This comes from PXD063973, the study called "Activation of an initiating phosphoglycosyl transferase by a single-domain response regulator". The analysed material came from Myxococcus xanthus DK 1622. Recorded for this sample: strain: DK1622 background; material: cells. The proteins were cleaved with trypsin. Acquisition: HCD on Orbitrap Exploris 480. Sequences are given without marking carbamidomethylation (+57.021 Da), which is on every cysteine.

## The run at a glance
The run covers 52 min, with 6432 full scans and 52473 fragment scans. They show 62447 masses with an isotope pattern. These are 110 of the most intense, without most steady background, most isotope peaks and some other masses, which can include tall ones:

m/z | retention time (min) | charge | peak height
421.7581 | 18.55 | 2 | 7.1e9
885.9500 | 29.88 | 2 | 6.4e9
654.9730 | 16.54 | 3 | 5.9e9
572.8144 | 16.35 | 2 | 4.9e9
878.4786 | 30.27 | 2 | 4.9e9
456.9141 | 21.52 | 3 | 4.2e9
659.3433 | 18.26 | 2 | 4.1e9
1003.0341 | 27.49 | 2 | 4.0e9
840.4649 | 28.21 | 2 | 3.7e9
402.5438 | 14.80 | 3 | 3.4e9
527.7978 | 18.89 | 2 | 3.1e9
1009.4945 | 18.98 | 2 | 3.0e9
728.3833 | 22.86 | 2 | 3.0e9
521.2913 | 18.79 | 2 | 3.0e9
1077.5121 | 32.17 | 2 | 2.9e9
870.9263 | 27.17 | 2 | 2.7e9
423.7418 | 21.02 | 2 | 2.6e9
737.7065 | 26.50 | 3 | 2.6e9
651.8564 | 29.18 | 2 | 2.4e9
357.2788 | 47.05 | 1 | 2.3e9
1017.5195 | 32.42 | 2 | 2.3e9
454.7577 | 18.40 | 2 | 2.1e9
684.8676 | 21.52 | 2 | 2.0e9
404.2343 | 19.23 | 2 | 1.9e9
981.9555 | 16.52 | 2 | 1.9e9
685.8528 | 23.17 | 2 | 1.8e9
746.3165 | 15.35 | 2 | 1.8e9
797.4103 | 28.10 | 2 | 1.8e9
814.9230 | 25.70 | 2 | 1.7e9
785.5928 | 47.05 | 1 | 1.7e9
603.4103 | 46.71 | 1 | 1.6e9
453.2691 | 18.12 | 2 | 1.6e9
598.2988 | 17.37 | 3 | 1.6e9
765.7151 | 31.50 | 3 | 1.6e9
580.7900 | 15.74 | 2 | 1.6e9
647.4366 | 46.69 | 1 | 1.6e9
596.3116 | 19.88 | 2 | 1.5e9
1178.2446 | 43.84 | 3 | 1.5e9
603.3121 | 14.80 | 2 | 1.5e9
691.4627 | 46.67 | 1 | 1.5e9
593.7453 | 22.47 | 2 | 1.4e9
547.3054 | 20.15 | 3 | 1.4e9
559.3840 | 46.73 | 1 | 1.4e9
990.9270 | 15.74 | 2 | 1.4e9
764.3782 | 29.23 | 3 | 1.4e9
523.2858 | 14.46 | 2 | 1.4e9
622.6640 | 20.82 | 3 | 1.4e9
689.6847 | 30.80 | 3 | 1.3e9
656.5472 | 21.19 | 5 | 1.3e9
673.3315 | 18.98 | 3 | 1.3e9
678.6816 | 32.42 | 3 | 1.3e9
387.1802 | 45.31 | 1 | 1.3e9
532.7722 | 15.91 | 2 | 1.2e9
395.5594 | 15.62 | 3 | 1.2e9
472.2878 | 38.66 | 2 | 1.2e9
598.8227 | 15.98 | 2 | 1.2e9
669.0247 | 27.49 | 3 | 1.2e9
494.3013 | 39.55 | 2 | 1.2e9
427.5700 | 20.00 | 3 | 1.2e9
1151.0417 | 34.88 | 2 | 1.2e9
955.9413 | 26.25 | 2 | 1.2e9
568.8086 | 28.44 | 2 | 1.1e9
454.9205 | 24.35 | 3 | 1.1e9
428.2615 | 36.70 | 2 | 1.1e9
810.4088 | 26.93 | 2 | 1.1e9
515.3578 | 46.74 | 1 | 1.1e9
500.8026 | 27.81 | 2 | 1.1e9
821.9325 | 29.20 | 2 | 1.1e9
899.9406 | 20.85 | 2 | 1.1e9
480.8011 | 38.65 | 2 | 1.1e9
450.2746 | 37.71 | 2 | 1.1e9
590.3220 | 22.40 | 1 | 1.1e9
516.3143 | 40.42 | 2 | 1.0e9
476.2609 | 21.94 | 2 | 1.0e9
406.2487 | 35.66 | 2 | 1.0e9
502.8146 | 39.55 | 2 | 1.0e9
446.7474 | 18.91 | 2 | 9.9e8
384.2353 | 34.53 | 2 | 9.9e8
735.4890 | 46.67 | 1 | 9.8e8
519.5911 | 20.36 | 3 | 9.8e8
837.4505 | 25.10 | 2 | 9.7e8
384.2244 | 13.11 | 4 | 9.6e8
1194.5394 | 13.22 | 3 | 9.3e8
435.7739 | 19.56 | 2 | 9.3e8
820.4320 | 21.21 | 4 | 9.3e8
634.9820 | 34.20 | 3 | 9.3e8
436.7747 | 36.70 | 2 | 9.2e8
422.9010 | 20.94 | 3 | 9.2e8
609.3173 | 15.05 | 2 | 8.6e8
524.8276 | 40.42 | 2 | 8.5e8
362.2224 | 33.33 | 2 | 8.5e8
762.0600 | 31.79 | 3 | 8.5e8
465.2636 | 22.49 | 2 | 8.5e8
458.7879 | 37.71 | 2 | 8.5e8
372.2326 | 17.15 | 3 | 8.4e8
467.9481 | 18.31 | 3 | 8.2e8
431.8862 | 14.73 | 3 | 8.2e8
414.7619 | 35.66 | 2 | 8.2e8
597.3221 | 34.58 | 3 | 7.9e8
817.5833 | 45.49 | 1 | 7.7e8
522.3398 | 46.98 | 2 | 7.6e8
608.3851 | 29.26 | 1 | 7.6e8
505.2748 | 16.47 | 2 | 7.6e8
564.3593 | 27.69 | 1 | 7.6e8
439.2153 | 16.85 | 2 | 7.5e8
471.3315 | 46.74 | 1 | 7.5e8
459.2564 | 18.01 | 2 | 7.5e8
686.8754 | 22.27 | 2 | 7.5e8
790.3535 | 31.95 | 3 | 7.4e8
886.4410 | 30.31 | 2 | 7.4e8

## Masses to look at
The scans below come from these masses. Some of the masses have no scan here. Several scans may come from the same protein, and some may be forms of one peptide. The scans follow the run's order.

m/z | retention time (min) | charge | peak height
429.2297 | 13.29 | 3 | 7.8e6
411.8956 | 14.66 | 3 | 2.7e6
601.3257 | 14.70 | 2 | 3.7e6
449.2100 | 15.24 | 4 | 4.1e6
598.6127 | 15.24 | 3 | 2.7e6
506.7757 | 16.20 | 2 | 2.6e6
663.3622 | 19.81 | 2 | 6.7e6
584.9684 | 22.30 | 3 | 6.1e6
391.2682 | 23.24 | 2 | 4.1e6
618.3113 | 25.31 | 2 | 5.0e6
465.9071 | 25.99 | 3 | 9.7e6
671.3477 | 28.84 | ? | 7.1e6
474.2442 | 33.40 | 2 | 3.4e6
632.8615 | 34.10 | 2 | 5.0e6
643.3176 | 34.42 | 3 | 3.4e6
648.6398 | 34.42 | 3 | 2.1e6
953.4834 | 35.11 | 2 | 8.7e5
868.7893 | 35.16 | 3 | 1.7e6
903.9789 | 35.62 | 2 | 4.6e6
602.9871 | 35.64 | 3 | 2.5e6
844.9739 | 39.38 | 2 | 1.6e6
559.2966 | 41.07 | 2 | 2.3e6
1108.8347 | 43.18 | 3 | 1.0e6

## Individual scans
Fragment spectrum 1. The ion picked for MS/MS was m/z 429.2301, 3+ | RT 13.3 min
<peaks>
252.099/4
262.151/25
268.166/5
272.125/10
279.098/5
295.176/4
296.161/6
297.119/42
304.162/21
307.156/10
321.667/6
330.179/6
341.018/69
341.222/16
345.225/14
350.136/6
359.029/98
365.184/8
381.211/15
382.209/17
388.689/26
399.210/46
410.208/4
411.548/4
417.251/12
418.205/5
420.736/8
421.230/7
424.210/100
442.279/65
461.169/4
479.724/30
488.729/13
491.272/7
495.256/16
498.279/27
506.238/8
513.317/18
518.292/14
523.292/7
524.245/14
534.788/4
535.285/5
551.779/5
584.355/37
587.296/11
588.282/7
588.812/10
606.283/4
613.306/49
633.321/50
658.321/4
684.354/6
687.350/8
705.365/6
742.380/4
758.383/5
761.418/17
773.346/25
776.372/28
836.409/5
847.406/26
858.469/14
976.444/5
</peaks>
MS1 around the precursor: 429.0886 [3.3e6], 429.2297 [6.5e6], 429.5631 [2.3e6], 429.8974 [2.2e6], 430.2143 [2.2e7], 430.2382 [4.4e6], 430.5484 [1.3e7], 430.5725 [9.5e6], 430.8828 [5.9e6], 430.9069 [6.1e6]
Ions assigned:
304.16 y2 +ER
417.25 y3 +I
518.29 y4 +T
633.32 y5 +D
761.42 y6 +K
381.21 y6^2
858.47 y7 +P
420.74 y7-H2O^2
421.23 y7-NH3^2
534.79 y9-NH3^2
297.12 b3-H2O
410.21 b4-H2O
535.29 y9-NH3^2 M+1
Peptide: EANIPKDTIER (99%)
Probably mixed in: QLAEAYDVHSR, charge 3, m/z 430.21; its peaks: y2 262.15, y3 399.21, y4 498.28, y5 613.31, y6 776.37, y7 847.41, y8 976.44

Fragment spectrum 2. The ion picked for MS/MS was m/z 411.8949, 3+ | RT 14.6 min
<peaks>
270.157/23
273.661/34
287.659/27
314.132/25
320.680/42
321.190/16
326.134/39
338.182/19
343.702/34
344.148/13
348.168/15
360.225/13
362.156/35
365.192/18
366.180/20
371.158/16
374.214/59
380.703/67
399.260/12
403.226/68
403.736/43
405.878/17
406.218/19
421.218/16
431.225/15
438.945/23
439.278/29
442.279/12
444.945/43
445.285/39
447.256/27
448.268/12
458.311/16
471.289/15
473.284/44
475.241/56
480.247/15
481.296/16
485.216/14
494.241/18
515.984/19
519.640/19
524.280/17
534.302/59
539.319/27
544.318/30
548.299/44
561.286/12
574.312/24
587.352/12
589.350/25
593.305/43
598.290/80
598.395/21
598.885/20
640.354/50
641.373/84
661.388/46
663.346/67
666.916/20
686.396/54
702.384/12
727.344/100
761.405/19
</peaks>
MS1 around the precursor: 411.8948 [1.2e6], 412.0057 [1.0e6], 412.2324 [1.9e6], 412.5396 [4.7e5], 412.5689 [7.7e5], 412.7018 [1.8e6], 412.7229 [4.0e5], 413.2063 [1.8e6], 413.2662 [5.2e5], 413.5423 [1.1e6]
Ions assigned:
374.21 y3 +QAR
473.28 y4 +V
544.32 y5 +A
641.37 y6 +P
321.19 y6^2
494.24 b4
593.31 b5 +V
406.22 p-NH3^3
Peptide: DIQHVPAVQAR (98%)

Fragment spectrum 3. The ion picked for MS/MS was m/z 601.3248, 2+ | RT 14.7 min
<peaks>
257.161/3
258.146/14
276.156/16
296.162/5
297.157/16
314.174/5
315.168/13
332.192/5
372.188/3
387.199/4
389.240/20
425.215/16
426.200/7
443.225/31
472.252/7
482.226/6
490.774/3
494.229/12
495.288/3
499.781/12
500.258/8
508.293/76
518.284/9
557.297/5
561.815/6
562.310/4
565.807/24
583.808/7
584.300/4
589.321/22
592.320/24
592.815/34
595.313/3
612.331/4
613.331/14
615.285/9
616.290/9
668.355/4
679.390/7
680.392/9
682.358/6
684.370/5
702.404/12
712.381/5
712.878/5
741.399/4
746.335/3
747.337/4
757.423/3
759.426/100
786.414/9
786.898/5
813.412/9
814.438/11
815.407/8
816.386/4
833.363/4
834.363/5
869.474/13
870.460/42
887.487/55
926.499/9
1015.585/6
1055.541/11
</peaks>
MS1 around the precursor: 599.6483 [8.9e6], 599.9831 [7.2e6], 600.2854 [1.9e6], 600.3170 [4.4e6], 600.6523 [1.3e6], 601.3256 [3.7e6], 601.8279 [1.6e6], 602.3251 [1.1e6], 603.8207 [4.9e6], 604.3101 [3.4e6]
Ions assigned:
276.16 y2 +EK
389.24 y3 +L
518.28 y4 +E
589.32 y5 +A
702.40 y6 +L
759.43 y7 +G
887.49 y8 +Q
1015.59 y9 +K
508.29 y9^2
565.81 y10^2 +D
315.17 b3 +ADK
443.23 b4 +Q
613.33 b6 +GL
684.37 b7 +A
813.41 b8 +E
926.50 b9 +L
1055.54 b10 +E
258.15 y2-H2O
869.47 y8-H2O
870.46 y8-NH3
499.78 y9-NH3^2
557.30 y10-NH3^2
297.16 b3-H2O
425.22 b4-H2O
426.20 b4-NH3
592.32 p-H2O^2
592.82 p-NH3^2
257.16 internal KQ
296.16 internal LAE-H2O
314.17 internal LAE
372.19 internal DKQ
Peptide: ADKQGLAELEK (99%)

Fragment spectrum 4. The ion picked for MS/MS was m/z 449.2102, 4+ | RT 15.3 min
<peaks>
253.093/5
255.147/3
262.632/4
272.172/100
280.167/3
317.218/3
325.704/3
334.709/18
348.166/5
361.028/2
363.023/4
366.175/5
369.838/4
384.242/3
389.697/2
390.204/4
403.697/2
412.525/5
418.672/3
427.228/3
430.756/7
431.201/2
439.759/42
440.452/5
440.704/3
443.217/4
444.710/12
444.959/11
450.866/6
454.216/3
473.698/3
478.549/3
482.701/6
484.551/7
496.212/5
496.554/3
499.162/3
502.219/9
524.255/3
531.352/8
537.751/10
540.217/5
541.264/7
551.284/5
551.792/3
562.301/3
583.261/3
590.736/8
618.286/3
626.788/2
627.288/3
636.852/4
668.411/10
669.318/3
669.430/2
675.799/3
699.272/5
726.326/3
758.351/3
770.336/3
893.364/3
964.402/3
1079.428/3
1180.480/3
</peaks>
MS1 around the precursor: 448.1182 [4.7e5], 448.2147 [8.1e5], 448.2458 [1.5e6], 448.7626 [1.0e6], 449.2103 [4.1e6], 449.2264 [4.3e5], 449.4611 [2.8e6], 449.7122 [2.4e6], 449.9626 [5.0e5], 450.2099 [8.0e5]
Ions assigned:
272.17 y2 +PR
524.26 y4 +HD
262.63 y4^2
770.34 y6 +MD
369.84 y9^3 +HTV
618.29 y11^2 +AG
412.53 y11^3
675.80 y12^2 +D
450.87 y12^3
726.33 y13^2 +T
484.55 y13^3
255.15 y2-NH3
541.26 b5-H2O
669.32 b7-H2O
403.70 b8-H2O^2
454.22 b9-H2O^2
626.79 b12-H2O^2
627.29 b12-NH3^2
444.71 p-H2O^4
444.96 p-NH3^4
253.09 internal DH
499.16 internal MDHD
Peptide: QTLTDAGHTVMDHDPR (90%)

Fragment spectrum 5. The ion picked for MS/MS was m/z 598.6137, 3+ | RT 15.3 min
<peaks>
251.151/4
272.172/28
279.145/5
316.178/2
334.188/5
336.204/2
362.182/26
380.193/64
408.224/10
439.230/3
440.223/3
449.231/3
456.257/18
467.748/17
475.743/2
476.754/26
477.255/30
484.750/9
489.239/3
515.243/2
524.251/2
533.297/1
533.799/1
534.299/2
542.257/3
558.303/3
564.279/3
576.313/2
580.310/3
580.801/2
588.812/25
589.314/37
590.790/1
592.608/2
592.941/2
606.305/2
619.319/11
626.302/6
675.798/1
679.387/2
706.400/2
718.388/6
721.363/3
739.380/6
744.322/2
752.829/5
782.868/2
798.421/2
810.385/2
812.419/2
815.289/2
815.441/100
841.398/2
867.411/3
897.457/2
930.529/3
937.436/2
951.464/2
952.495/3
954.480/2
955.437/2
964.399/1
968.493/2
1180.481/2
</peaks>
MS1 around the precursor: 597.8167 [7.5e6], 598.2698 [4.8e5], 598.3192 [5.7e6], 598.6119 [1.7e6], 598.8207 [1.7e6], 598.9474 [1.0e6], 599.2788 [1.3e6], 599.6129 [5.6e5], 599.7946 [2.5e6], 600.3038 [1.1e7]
Same neutral mass as scan 4, in a different charge state and at about the same time. Shared peaks include scan 4's y2, y4 and y12^2.
Ions assigned:
272.17 y2 +PR
524.25 y4 +HD
675.80 y12^2
782.87 y14^2 +LT
752.83 b14-H2O^2
592.61 p-H2O^3
592.94 p-NH3^3
Peptide: QTLTDAGHTVMDHDPR (90%)

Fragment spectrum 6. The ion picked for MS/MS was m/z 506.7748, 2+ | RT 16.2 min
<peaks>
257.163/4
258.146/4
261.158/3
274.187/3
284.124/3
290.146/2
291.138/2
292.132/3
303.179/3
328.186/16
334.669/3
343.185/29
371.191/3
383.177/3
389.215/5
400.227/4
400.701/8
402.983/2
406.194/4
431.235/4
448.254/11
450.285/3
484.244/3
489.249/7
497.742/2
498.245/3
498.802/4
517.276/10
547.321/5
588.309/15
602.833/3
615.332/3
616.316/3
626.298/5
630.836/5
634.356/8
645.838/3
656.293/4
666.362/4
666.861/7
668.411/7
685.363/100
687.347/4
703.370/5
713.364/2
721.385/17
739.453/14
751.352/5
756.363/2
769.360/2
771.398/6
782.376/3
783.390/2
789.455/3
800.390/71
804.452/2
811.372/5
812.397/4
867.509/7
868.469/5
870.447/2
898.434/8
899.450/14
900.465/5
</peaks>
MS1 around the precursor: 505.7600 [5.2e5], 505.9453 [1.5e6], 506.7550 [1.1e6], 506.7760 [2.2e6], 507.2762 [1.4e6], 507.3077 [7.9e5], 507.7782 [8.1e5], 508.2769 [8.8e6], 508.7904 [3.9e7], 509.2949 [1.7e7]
Ions assigned:
290.15 y2 +DR
389.22 y3 +V
517.28 y4 +Q
588.31 y5 +A
685.36 y6 +P
343.19 y6^2
800.39 y7 +D
400.70 y7^2
899.45 y8 +V
328.19 b3 +LVD
334.67 y6-NH3^2
782.38 y7-H2O
284.12 internal DPA
Peptide: LVDPAQVDR (99%)

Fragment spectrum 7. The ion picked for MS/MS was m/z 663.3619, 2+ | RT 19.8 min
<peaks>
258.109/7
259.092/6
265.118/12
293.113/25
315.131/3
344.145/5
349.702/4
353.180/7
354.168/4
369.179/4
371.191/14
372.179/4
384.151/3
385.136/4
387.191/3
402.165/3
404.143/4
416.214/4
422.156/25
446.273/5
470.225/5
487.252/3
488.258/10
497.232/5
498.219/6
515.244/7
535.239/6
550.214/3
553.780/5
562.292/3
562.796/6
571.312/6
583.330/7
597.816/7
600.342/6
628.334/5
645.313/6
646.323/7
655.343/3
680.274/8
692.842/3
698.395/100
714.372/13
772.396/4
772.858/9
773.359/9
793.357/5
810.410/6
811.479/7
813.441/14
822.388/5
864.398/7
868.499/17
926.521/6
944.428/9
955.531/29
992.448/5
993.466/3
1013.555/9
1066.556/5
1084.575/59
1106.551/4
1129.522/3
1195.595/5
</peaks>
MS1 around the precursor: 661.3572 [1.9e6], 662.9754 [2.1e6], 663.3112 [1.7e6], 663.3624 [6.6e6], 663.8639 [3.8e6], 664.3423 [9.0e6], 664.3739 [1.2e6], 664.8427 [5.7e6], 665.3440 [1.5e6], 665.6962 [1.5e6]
Ions assigned:
488.26 y4
698.40 y6 +PL
349.70 y6^2
811.48 y7 +L
868.50 y8 +G
955.53 y9 +S
1084.58 y10 +E
371.19 b3 +LQE
515.24 b5 +SG
628.33 b6 +L
1066.56 y10-H2O
597.82 y11-H2O^2
353.18 b3-H2O
354.17 b3-NH3
497.23 b5-H2O
498.22 b5-NH3
487.25 a5
258.11 internal QE
387.19 internal ESGL
402.17 internal QESG
Peptide: LQESGLPLGQQR (99%)
Probably mixed in: VNEVCLAAHQALGCSGGSR, charge 3, m/z 662.65; its peaks: y7 680.27, y8 793.36, y9 864.40, y11 1129.52

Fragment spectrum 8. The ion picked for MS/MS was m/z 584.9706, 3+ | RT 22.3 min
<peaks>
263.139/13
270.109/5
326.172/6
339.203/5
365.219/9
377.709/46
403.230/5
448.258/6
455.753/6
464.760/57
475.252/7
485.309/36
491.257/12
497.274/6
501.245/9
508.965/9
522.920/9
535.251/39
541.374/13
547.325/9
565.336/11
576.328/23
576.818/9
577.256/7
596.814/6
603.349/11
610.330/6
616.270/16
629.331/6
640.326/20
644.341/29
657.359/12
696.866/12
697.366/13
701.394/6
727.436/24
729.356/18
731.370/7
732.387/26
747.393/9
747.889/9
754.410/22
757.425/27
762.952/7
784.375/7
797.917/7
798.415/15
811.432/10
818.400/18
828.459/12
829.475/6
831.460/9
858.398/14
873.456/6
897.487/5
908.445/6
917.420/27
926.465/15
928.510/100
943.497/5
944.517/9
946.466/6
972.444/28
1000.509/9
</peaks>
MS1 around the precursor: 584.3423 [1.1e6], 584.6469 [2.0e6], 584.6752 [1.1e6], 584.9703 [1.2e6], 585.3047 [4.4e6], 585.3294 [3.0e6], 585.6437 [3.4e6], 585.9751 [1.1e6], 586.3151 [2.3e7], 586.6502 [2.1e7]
Ions assigned:
798.42 y7
897.49 y8 +V
596.81 y11^2 +TGH
640.33 y12^2 +S
696.87 y13^2 +L
747.39 y14^2 +T
797.92 y15^2 +T
697.37 y13^2 M+1
747.89 y14^2 M+1
Peptide: SATTLSTGHVNVAGFYK (90%)
Probably mixed in: QLPVETVVER, charge 2, m/z 585.33; its peaks: b3 339.20, y3 403.23, y5 603.35, y6 732.39, y7 831.46, y8 928.51

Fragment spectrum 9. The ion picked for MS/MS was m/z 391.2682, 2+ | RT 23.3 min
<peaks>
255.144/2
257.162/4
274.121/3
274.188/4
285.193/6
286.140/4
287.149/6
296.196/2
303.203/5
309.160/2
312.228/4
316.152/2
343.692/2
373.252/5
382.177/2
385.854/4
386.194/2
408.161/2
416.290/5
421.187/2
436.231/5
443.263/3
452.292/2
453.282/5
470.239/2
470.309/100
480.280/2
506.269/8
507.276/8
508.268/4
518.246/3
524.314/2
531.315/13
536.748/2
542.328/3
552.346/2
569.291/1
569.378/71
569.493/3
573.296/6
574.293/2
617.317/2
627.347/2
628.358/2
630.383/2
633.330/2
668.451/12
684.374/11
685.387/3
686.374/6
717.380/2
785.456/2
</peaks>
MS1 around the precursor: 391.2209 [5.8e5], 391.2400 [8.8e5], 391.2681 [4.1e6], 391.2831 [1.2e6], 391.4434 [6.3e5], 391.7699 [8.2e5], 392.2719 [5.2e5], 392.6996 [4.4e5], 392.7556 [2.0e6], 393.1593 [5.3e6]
Ions assigned:
274.19 y2 +VR
373.25 y3 +V
470.31 y4 +P
569.38 y5 +V
285.19 y5^2
668.45 y6 +V
312.23 b3 +LVV
257.16 y2-NH3
453.28 y4-NH3
552.35 y5-NH3
296.20 internal VVP
Peptide: LVVPVVR (99%)

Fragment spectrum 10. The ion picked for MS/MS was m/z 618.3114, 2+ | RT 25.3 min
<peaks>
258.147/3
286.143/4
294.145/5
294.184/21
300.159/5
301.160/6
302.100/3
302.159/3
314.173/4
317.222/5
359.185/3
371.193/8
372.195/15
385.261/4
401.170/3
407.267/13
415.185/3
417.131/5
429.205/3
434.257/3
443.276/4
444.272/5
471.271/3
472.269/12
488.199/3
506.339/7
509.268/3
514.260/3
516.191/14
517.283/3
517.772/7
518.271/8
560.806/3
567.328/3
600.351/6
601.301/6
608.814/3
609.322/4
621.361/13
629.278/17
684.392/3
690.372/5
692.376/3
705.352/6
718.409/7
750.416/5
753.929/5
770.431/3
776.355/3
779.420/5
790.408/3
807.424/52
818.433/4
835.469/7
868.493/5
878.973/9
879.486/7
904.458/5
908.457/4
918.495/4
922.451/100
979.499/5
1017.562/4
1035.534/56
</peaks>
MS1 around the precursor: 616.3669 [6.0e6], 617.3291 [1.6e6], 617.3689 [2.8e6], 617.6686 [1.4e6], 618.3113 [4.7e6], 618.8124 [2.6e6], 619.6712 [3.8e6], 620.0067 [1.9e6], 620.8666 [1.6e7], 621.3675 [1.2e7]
Ions assigned:
294.18 y2 +FK
407.27 y3 +I
506.34 y4 +V
621.36 y5 +D
750.42 y6 +E
807.42 y7 +G
922.45 y8 +D
1035.53 y9 +I
518.27 y9^2
314.17 b3 +AEI
429.21 b4 +D
790.41 y7-NH3
904.46 y8-H2O
509.27 y9-H2O^2
286.14 internal IDG
302.10 internal DGE
401.17 internal GEDV
415.19 internal EIDG
Peptide: AEIDGEDVIFK (99%)

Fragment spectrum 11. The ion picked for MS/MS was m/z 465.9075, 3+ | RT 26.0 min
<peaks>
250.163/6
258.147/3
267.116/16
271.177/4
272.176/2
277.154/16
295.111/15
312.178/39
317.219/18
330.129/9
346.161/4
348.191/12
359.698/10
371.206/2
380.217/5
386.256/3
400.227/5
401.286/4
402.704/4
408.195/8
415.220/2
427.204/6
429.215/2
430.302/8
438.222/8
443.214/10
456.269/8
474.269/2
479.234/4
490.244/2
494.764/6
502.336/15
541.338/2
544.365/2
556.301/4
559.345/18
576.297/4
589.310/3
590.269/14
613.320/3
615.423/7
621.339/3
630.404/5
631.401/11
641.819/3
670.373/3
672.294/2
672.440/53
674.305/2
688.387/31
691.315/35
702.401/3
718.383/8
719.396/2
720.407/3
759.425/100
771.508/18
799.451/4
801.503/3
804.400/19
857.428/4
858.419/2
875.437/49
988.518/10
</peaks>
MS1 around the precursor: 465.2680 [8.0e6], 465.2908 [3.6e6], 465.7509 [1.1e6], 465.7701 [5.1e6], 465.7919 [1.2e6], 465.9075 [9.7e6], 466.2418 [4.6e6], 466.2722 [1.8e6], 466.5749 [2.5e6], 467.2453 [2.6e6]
Ions assigned:
312.18 y2 +HR
427.20 y3 +D
590.27 y4 +Y
691.32 y5 +T
346.16 y5^2
804.40 y6 +L
402.70 y6^2
875.44 y7 +A
438.22 y7^2
988.52 y8 +I
494.76 y8^2
576.30 y9^2 +Y
641.82 y10^2 +M
408.20 b3 +IMY
857.43 y7-H2O
429.22 y7-H2O^2
348.19 internal YIA
479.23 internal MYIA
Peptide: IMYIALTYDHR (99%)

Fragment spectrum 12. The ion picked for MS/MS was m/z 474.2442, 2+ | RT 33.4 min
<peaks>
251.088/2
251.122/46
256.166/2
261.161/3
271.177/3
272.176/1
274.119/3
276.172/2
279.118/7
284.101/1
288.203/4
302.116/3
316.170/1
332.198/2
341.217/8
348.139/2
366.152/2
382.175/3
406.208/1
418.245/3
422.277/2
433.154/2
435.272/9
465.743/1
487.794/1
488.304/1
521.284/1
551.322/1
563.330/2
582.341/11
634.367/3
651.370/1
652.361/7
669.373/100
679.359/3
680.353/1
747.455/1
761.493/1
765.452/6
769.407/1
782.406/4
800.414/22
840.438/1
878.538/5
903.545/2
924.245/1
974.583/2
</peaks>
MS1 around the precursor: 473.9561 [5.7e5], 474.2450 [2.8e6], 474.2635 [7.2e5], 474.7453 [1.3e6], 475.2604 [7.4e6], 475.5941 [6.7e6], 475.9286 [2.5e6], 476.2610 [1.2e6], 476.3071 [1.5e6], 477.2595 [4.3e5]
Ions assigned:
288.20 y2 +IR
435.27 y3 +F
582.34 y4 +F
669.37 y5 +S
800.41 y6 +M
279.12 b2 +FM
366.15 b3 +S
271.18 y2-NH3
418.25 y3-NH3
782.41 y6-H2O
348.14 b3-H2O
251.12 a2
261.16 internal FI
382.18 internal SFF
Peptide: FMSFFIR (99%)

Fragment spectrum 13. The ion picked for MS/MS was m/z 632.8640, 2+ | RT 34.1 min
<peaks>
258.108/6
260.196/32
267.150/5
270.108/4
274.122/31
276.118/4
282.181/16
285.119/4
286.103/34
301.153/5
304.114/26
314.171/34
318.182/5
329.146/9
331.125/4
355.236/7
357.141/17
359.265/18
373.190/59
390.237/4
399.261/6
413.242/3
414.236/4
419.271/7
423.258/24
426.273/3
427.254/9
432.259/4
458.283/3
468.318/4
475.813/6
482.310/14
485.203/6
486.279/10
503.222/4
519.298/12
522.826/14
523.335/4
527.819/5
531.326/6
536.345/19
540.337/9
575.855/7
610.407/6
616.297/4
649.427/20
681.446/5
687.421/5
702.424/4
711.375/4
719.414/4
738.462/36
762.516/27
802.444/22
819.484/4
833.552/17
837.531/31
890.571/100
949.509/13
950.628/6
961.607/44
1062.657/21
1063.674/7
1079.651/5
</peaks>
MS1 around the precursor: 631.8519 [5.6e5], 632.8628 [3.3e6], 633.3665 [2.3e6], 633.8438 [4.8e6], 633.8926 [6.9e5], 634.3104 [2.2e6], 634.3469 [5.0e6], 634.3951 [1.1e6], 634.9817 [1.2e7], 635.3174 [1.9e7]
Ions assigned:
260.20 y2 +LK
423.26 y3 +Y
536.35 y4 +L
649.43 y5 +L
762.52 y6 +L
833.55 y7 +A
890.57 y8 +G
961.61 y9 +A
1062.66 y10 +T
304.11 b3 +SDT
616.30 b7
522.83 y10-H2O^2
286.10 b3-H2O
357.14 b4-H2O
485.20 b6-H2O
711.38 b8-H2O
276.12 a3
301.15 internal TAGA
355.24 internal GALL
390.24 internal LLY
Peptide: SDTAGALLLYLK (99%)

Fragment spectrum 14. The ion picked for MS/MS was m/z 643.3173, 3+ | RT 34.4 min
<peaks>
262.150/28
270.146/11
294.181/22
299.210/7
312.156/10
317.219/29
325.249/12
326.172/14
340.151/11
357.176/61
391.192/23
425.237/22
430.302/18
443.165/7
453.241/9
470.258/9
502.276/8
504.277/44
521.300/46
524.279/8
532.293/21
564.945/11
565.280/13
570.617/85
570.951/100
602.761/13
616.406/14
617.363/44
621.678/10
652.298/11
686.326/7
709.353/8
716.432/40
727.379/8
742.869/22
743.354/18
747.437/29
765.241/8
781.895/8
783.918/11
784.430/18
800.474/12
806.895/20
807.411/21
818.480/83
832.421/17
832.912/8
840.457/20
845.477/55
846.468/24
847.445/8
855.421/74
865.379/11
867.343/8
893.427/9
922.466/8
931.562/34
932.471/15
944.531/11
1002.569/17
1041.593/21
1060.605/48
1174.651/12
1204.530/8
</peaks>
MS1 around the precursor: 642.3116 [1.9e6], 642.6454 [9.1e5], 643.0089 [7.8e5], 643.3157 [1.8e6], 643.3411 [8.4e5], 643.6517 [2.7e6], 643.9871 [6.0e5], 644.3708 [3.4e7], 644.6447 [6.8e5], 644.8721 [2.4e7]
Ions assigned:
294.18 y2 +FK
807.41 y7
922.47 y8 +D
686.33 y12^2
742.87 y13^2 +I
806.90 y14^2 +Q
855.42 y15^2 +P
570.62 y15^3
893.43 b8
570.95 y15^3 M+1
Peptide: AFPQINAEIDGEDVIFK + a sodium ion in place of a proton (+21.982 Da) (site open) (40%)

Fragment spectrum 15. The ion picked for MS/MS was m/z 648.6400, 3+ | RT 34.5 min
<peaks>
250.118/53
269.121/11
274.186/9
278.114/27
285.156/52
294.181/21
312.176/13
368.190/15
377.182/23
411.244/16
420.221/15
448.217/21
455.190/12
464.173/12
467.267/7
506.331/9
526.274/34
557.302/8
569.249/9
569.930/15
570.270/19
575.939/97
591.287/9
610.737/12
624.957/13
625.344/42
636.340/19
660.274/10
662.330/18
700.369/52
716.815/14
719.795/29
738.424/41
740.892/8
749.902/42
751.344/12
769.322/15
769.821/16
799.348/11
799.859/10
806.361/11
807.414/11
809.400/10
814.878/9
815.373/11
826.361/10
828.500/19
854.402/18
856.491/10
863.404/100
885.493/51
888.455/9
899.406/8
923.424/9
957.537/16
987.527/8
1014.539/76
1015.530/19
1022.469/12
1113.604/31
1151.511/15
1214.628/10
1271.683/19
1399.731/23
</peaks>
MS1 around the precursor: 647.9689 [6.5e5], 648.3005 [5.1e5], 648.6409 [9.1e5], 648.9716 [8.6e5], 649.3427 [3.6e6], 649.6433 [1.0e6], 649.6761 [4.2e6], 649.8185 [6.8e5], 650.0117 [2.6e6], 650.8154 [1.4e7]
Ions assigned:
294.18 y2 +FK
506.33 y4 +VI
807.41 y7 +GED
814.88 y14^2
863.40 y15^2 +P
575.94 y15^3
557.30 b5
1022.47 b9
806.36 y14-NH3^2
854.40 y15-H2O^2
815.37 y14^2 M+1
Peptide: AFPQINAEIDGEDVIFK and a calcium ion in place of two protons (+37.947 Da), position not fixed by the fragments (40%)

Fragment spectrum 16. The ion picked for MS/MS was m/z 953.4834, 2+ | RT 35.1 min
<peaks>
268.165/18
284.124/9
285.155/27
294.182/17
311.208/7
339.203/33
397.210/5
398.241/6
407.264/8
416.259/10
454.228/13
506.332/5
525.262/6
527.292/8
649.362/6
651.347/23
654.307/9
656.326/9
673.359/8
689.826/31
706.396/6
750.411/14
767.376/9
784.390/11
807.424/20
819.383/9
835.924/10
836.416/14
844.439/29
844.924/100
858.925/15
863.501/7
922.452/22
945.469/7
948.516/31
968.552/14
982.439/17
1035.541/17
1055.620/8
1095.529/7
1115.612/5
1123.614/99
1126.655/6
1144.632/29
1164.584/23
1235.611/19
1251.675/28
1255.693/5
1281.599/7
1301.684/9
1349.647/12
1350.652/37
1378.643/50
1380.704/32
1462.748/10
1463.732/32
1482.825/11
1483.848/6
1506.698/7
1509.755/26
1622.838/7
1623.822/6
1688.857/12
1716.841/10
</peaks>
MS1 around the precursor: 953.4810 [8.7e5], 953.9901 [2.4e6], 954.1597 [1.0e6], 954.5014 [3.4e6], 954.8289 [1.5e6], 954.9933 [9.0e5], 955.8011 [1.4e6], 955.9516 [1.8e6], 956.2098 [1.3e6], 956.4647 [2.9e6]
Relative to scan 10, the neutral mass is about 670.34 Da heavier. The peaks in common include that scan's y2, y3, y4, y6, y7, y8 and y9.
Ions assigned:
294.18 y2 +FK
407.26 y3 +I
506.33 y4 +V
750.41 y6 +ED
807.42 y7 +G
922.45 y8 +D
1035.54 y9 +I
1164.58 y10 +E
1235.61 y11 +A
1349.65 y12 +N
1462.75 y13 +I
844.44 y15^2 +PQ
835.92 y15-NH3^2
Peptide: AFPQINAEIDGEDVIFK (99%)
Probably mixed in: VHLLDAGLEPVPLGAPGELYCAGDGLAR, charge 3, m/z 954.16; its peaks: y4 416.26, y8 819.38, b9 948.52, y9 982.44, y10 1095.53, b11 1144.63, y12 1281.60, y13 1378.64, b15 1482.83, y15 1506.70, y17 1716.84

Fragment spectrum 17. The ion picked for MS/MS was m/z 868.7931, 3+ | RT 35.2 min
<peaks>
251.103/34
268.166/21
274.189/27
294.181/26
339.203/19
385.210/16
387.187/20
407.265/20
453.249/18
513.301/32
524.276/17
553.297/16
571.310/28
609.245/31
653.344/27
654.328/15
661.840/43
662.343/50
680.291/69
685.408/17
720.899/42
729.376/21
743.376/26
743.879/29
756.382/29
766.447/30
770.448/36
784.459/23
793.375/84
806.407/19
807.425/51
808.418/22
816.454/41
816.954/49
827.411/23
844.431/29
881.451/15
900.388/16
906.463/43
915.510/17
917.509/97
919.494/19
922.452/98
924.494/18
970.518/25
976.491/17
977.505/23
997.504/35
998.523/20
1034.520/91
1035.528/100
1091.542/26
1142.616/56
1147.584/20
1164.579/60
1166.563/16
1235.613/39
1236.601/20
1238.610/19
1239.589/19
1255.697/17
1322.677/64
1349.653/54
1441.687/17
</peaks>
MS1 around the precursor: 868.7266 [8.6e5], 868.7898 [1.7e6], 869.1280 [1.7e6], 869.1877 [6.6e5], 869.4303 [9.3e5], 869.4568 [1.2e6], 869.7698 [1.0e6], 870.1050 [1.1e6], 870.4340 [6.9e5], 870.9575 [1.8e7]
Relative to scan 16, this peptide measures about 698.41 Da heavier. Shared peaks include that scan's y3, y7, y8, y9, y10, y11, y12 and y15^2.
Ions assigned:
294.18 y2 +FK
407.27 y3 +I
807.43 y7
922.45 y8 +D
1035.53 y9 +I
1164.58 y10 +E
1235.61 y11 +A
1349.65 y12 +N
844.43 y15^2 +PQI
387.19 b4
571.31 b6 +AL
770.45 b8 +KA
917.51 b9 +F
1142.62 b11 +PQ
1255.70 b12 +I
720.90 b14^2 +NA
553.30 b6-H2O
1147.58 b22-NH3^2
339.20 internal PQI
453.25 internal PQIN
Peptide: ASVEALKAFPQINAEIDGEDVIFK (99%)
Probably mixed in: AITQVGTISANGDETIGAIIADAM(ox)EK, charge 3, m/z 869.10; its peaks: b5 513.30, y6 680.29, b8 784.46, y7 793.38, y8 906.46, y10 1034.52

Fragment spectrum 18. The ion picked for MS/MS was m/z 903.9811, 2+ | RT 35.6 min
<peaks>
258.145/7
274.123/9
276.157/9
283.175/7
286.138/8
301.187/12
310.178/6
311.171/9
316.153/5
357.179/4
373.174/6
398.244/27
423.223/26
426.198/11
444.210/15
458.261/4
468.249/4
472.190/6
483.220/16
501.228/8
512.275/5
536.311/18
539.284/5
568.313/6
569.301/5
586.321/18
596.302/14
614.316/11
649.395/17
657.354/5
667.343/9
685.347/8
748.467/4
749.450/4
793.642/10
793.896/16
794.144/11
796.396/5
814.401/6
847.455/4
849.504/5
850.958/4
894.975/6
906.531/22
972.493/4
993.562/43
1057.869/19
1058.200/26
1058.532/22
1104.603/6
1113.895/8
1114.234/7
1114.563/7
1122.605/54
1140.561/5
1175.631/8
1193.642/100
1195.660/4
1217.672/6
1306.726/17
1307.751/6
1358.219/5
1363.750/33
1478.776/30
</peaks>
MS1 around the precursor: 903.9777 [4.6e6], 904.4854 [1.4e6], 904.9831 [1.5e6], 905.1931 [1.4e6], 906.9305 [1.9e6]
Ions assigned:
276.16 y2 +EK
423.22 y3 +F
536.31 y4 +L
649.40 y5 +L
748.47 y6 +V
849.50 y7 +T
906.53 y8 +G
993.56 y9 +S
1122.61 y10 +E
1193.64 y11 +A
1306.73 y12 +L
1363.75 y13 +G
1478.78 y14 +D
444.21 b5
501.23 b6 +G
614.32 b7 +L
685.35 b8 +A
814.40 b9 +E
258.15 y2-H2O
1104.60 y10-H2O
1175.63 y11-H2O
311.17 b4-H2O
426.20 b5-H2O
483.22 b6-H2O
596.30 b7-H2O
667.34 b8-H2O
1140.56 b13-H2O
586.32 a7
657.35 a8
894.98 p-H2O^2
286.14 internal LDG
316.15 internal SLD
357.18 internal DGLA
373.17 internal GSLD
Peptide: AGSLDGLAESGTVLLFEK (99%)

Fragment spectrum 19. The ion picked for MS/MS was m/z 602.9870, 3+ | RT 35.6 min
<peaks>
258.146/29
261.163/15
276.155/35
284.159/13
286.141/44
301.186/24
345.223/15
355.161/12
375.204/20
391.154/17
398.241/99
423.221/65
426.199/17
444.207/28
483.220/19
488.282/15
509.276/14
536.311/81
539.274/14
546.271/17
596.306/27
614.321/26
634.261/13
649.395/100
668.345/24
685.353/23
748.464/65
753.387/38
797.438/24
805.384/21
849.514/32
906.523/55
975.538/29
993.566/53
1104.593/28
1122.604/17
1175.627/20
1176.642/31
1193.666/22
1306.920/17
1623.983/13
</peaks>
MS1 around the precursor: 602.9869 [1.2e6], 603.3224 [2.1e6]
Same neutral mass as scan 18, at another charge and at about the same time. Shared peaks include scan 18's y3, y4, y5, y6, y7, y8, y9 and y10.
Ions assigned:
276.16 y2 +EK
423.22 y3 +F
536.31 y4 +L
649.40 y5 +L
748.46 y6 +V
849.51 y7 +T
906.52 y8 +G
993.57 y9 +S
1122.60 y10 +E
444.21 b5
614.32 b7 +GL
685.35 b8 +A
258.15 y2-H2O
975.54 y9-H2O
488.28 y9-H2O^2
1104.59 y10-H2O
1175.63 y11-H2O
426.20 b5-H2O
483.22 b6-H2O
596.31 b7-H2O
261.16 internal LF
286.14 internal LDG
Peptide: AGSLDGLAESGTVLLFEK (99%)

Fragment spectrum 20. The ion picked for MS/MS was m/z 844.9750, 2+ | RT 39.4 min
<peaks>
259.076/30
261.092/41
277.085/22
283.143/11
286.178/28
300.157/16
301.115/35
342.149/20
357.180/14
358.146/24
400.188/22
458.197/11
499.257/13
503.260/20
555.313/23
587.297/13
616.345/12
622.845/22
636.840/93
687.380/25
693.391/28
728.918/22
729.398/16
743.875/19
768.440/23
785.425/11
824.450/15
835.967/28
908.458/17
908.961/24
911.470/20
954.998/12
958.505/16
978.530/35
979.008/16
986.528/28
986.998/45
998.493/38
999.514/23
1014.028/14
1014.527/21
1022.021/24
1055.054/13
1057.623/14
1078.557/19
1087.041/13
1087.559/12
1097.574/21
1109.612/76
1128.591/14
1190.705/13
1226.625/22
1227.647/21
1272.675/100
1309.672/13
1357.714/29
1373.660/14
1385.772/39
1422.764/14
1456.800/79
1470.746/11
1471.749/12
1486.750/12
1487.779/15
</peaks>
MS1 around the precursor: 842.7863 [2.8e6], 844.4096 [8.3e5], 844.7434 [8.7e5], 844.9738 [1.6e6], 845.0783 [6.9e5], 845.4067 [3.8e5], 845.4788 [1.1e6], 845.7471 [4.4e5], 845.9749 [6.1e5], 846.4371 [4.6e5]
Ions assigned:
824.45 y7
1190.71 y10 +IRP
301.12 b3 +DGQ
400.19 b4 +V
499.26 b5 +V
768.44 b7 +IR
1109.61 b10 +PIM
555.31 b10^2
1272.68 b11 +Y
636.84 b11^2
1385.77 b12 +I
693.39 b12^2
1456.80 b13 +A
286.18 y3-H2O
835.97 p-H2O^2
Peptide: DGQVVIRPIMYIALT (99%)

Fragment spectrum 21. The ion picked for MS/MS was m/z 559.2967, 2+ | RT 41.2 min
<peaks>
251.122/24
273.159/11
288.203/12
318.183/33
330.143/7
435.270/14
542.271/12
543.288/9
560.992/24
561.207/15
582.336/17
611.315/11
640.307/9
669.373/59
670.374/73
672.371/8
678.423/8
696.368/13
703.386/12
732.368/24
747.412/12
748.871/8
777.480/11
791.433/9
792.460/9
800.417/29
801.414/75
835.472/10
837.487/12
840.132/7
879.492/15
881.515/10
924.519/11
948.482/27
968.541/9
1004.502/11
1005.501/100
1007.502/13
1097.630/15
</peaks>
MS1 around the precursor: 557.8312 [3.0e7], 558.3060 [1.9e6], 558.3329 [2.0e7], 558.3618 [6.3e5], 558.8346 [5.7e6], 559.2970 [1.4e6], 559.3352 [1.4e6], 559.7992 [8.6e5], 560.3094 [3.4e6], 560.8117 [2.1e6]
Compared with scan 12, the neutral mass is about 170.11 Da heavier. The peaks in common include scan 12's y2, y3, y4, y5 and y6.
Ions assigned:
288.20 y2 +IR
435.27 y3 +F
582.34 y4 +F
669.37 y5 +S
800.42 y6 +M
1004.50 y8 +GF
318.18 b3 +LGF
Peptide: LGFMSFFIR (99%)

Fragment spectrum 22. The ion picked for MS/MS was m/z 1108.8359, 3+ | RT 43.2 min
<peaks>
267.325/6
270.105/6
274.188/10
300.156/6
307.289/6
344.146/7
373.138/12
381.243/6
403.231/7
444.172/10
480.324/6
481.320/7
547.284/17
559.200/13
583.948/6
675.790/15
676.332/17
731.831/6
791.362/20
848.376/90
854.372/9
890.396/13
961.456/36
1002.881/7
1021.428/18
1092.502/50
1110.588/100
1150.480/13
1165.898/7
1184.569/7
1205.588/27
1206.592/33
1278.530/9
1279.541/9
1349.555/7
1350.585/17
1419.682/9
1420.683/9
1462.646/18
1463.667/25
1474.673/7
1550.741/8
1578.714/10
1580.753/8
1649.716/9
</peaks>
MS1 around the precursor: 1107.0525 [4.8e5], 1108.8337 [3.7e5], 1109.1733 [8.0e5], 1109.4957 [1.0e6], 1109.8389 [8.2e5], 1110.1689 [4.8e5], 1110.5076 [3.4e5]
Ions assigned:
274.19 y2 +VR
403.23 y3 +E
547.28 y5 +GS
676.33 y6 +E
791.36 y7 +D
848.38 y8 +G
961.46 y9 +L
1092.50 y10 +M
1205.59 y11 +I
1419.68 y13 +DV
890.40 b8
1021.43 b9 +M
1150.48 b10 +E
1278.53 b11 +Q
1349.56 b12 +A
1462.65 b13 +I
300.16 internal AID
344.15 internal EDV
373.14 internal EDQ
1206.59 y11 M+1
1279.54 b11 M+1
1420.68 y13 M+1
Peptide: YGPSEDQLMEQAIDAGAEDVIMLGDEGSEVR (99%)

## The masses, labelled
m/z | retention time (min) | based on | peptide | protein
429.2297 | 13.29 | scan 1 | EANIPKDTIER | MXAN_4974
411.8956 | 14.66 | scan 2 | DIQHVPAVQAR | ABC3 transporter permease C-terminal domain-containing protein (Q1D9M5)
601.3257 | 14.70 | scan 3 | ADKQGLAELEK | sucB
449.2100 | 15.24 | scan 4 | QTLTDAGHTVMDHDPR | ABC3 transporter permease C-terminal domain-containing protein (Q1D9M5)
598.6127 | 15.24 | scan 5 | QTLTDAGHTVMDHDPR | ABC3 transporter permease C-terminal domain-containing protein (Q1D9M5)
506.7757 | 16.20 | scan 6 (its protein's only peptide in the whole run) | LVDPAQVDR | Uncharacterized protein (Q1D9K1) (rests on one peptide)
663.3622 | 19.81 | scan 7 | LQESGLPLGQQR | MXAN_4974
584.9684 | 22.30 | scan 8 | SATTLSTGHVNVAGFYK | ABC3 transporter permease C-terminal domain-containing protein (Q1D9M5)
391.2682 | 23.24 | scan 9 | LVVPVVR | sucB
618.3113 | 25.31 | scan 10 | AEIDGEDVIFK | sucB
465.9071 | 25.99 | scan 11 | IMYIALTYDHR | sucB
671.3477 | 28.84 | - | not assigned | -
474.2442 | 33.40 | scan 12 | FMSFFIR | sucB
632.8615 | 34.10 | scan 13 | SDTAGALLLYLK | ABC3 transporter permease C-terminal domain-containing protein (Q1D9M5)
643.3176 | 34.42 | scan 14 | AFPQINAEIDGEDVIFK with a sodium ion in place of a proton (+21.982 Da); the site is not settled (only a guess) | sucB, if the peptide is right
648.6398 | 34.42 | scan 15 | AFPQINAEIDGEDVIFK and a calcium ion in place of two protons (+37.947 Da), position not fixed by the fragments (only a guess) | sucB, if the peptide is right
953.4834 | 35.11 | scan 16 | AFPQINAEIDGEDVIFK | sucB
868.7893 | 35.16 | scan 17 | ASVEALKAFPQINAEIDGEDVIFK | sucB
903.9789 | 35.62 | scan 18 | AGSLDGLAESGTVLLFEK | ABC3 transporter permease C-terminal domain-containing protein (Q1D9M5)
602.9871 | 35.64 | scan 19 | AGSLDGLAESGTVLLFEK | ABC3 transporter permease C-terminal domain-containing protein (Q1D9M5)
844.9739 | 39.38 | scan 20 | DGQVVIRPIMYIALT | sucB
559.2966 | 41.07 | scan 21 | LGFMSFFIR | sucB
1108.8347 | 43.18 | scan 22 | YGPSEDQLMEQAIDAGAEDVIMLGDEGSEVR | MXAN_4974

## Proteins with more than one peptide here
- Scans 1, 7 and 22: 3 peptides of Probable transcriptional regulatory protein MXAN_4974 (MXAN_4974, Q1D2J3). These scans cover residues 58-68, 144-174 and 187-198 of its 249 residues.
- Scans 2, 4, 5, 8, 13, 18 and 19: 5 peptides of ABC3 transporter permease C-terminal domain-containing protein (MXAN_2428, Q1D9M5). These scans cover residues 50-66, 136-153, 214-236 and 239-254 of its 433 residues.
- Scans 3, 9, 10, 11, 12, 16, 17, 20 and 21: 9 peptides of Dihydrolipoyllysine-residue succinyltransferase component of 2-oxoglutarate dehydrogenase complex (sucB, Q1CZK2). These scans cover residues 225-257, 272-278, 280-290 and 352-370 of its 398 residues. Scans 14 and 15 may belong here too.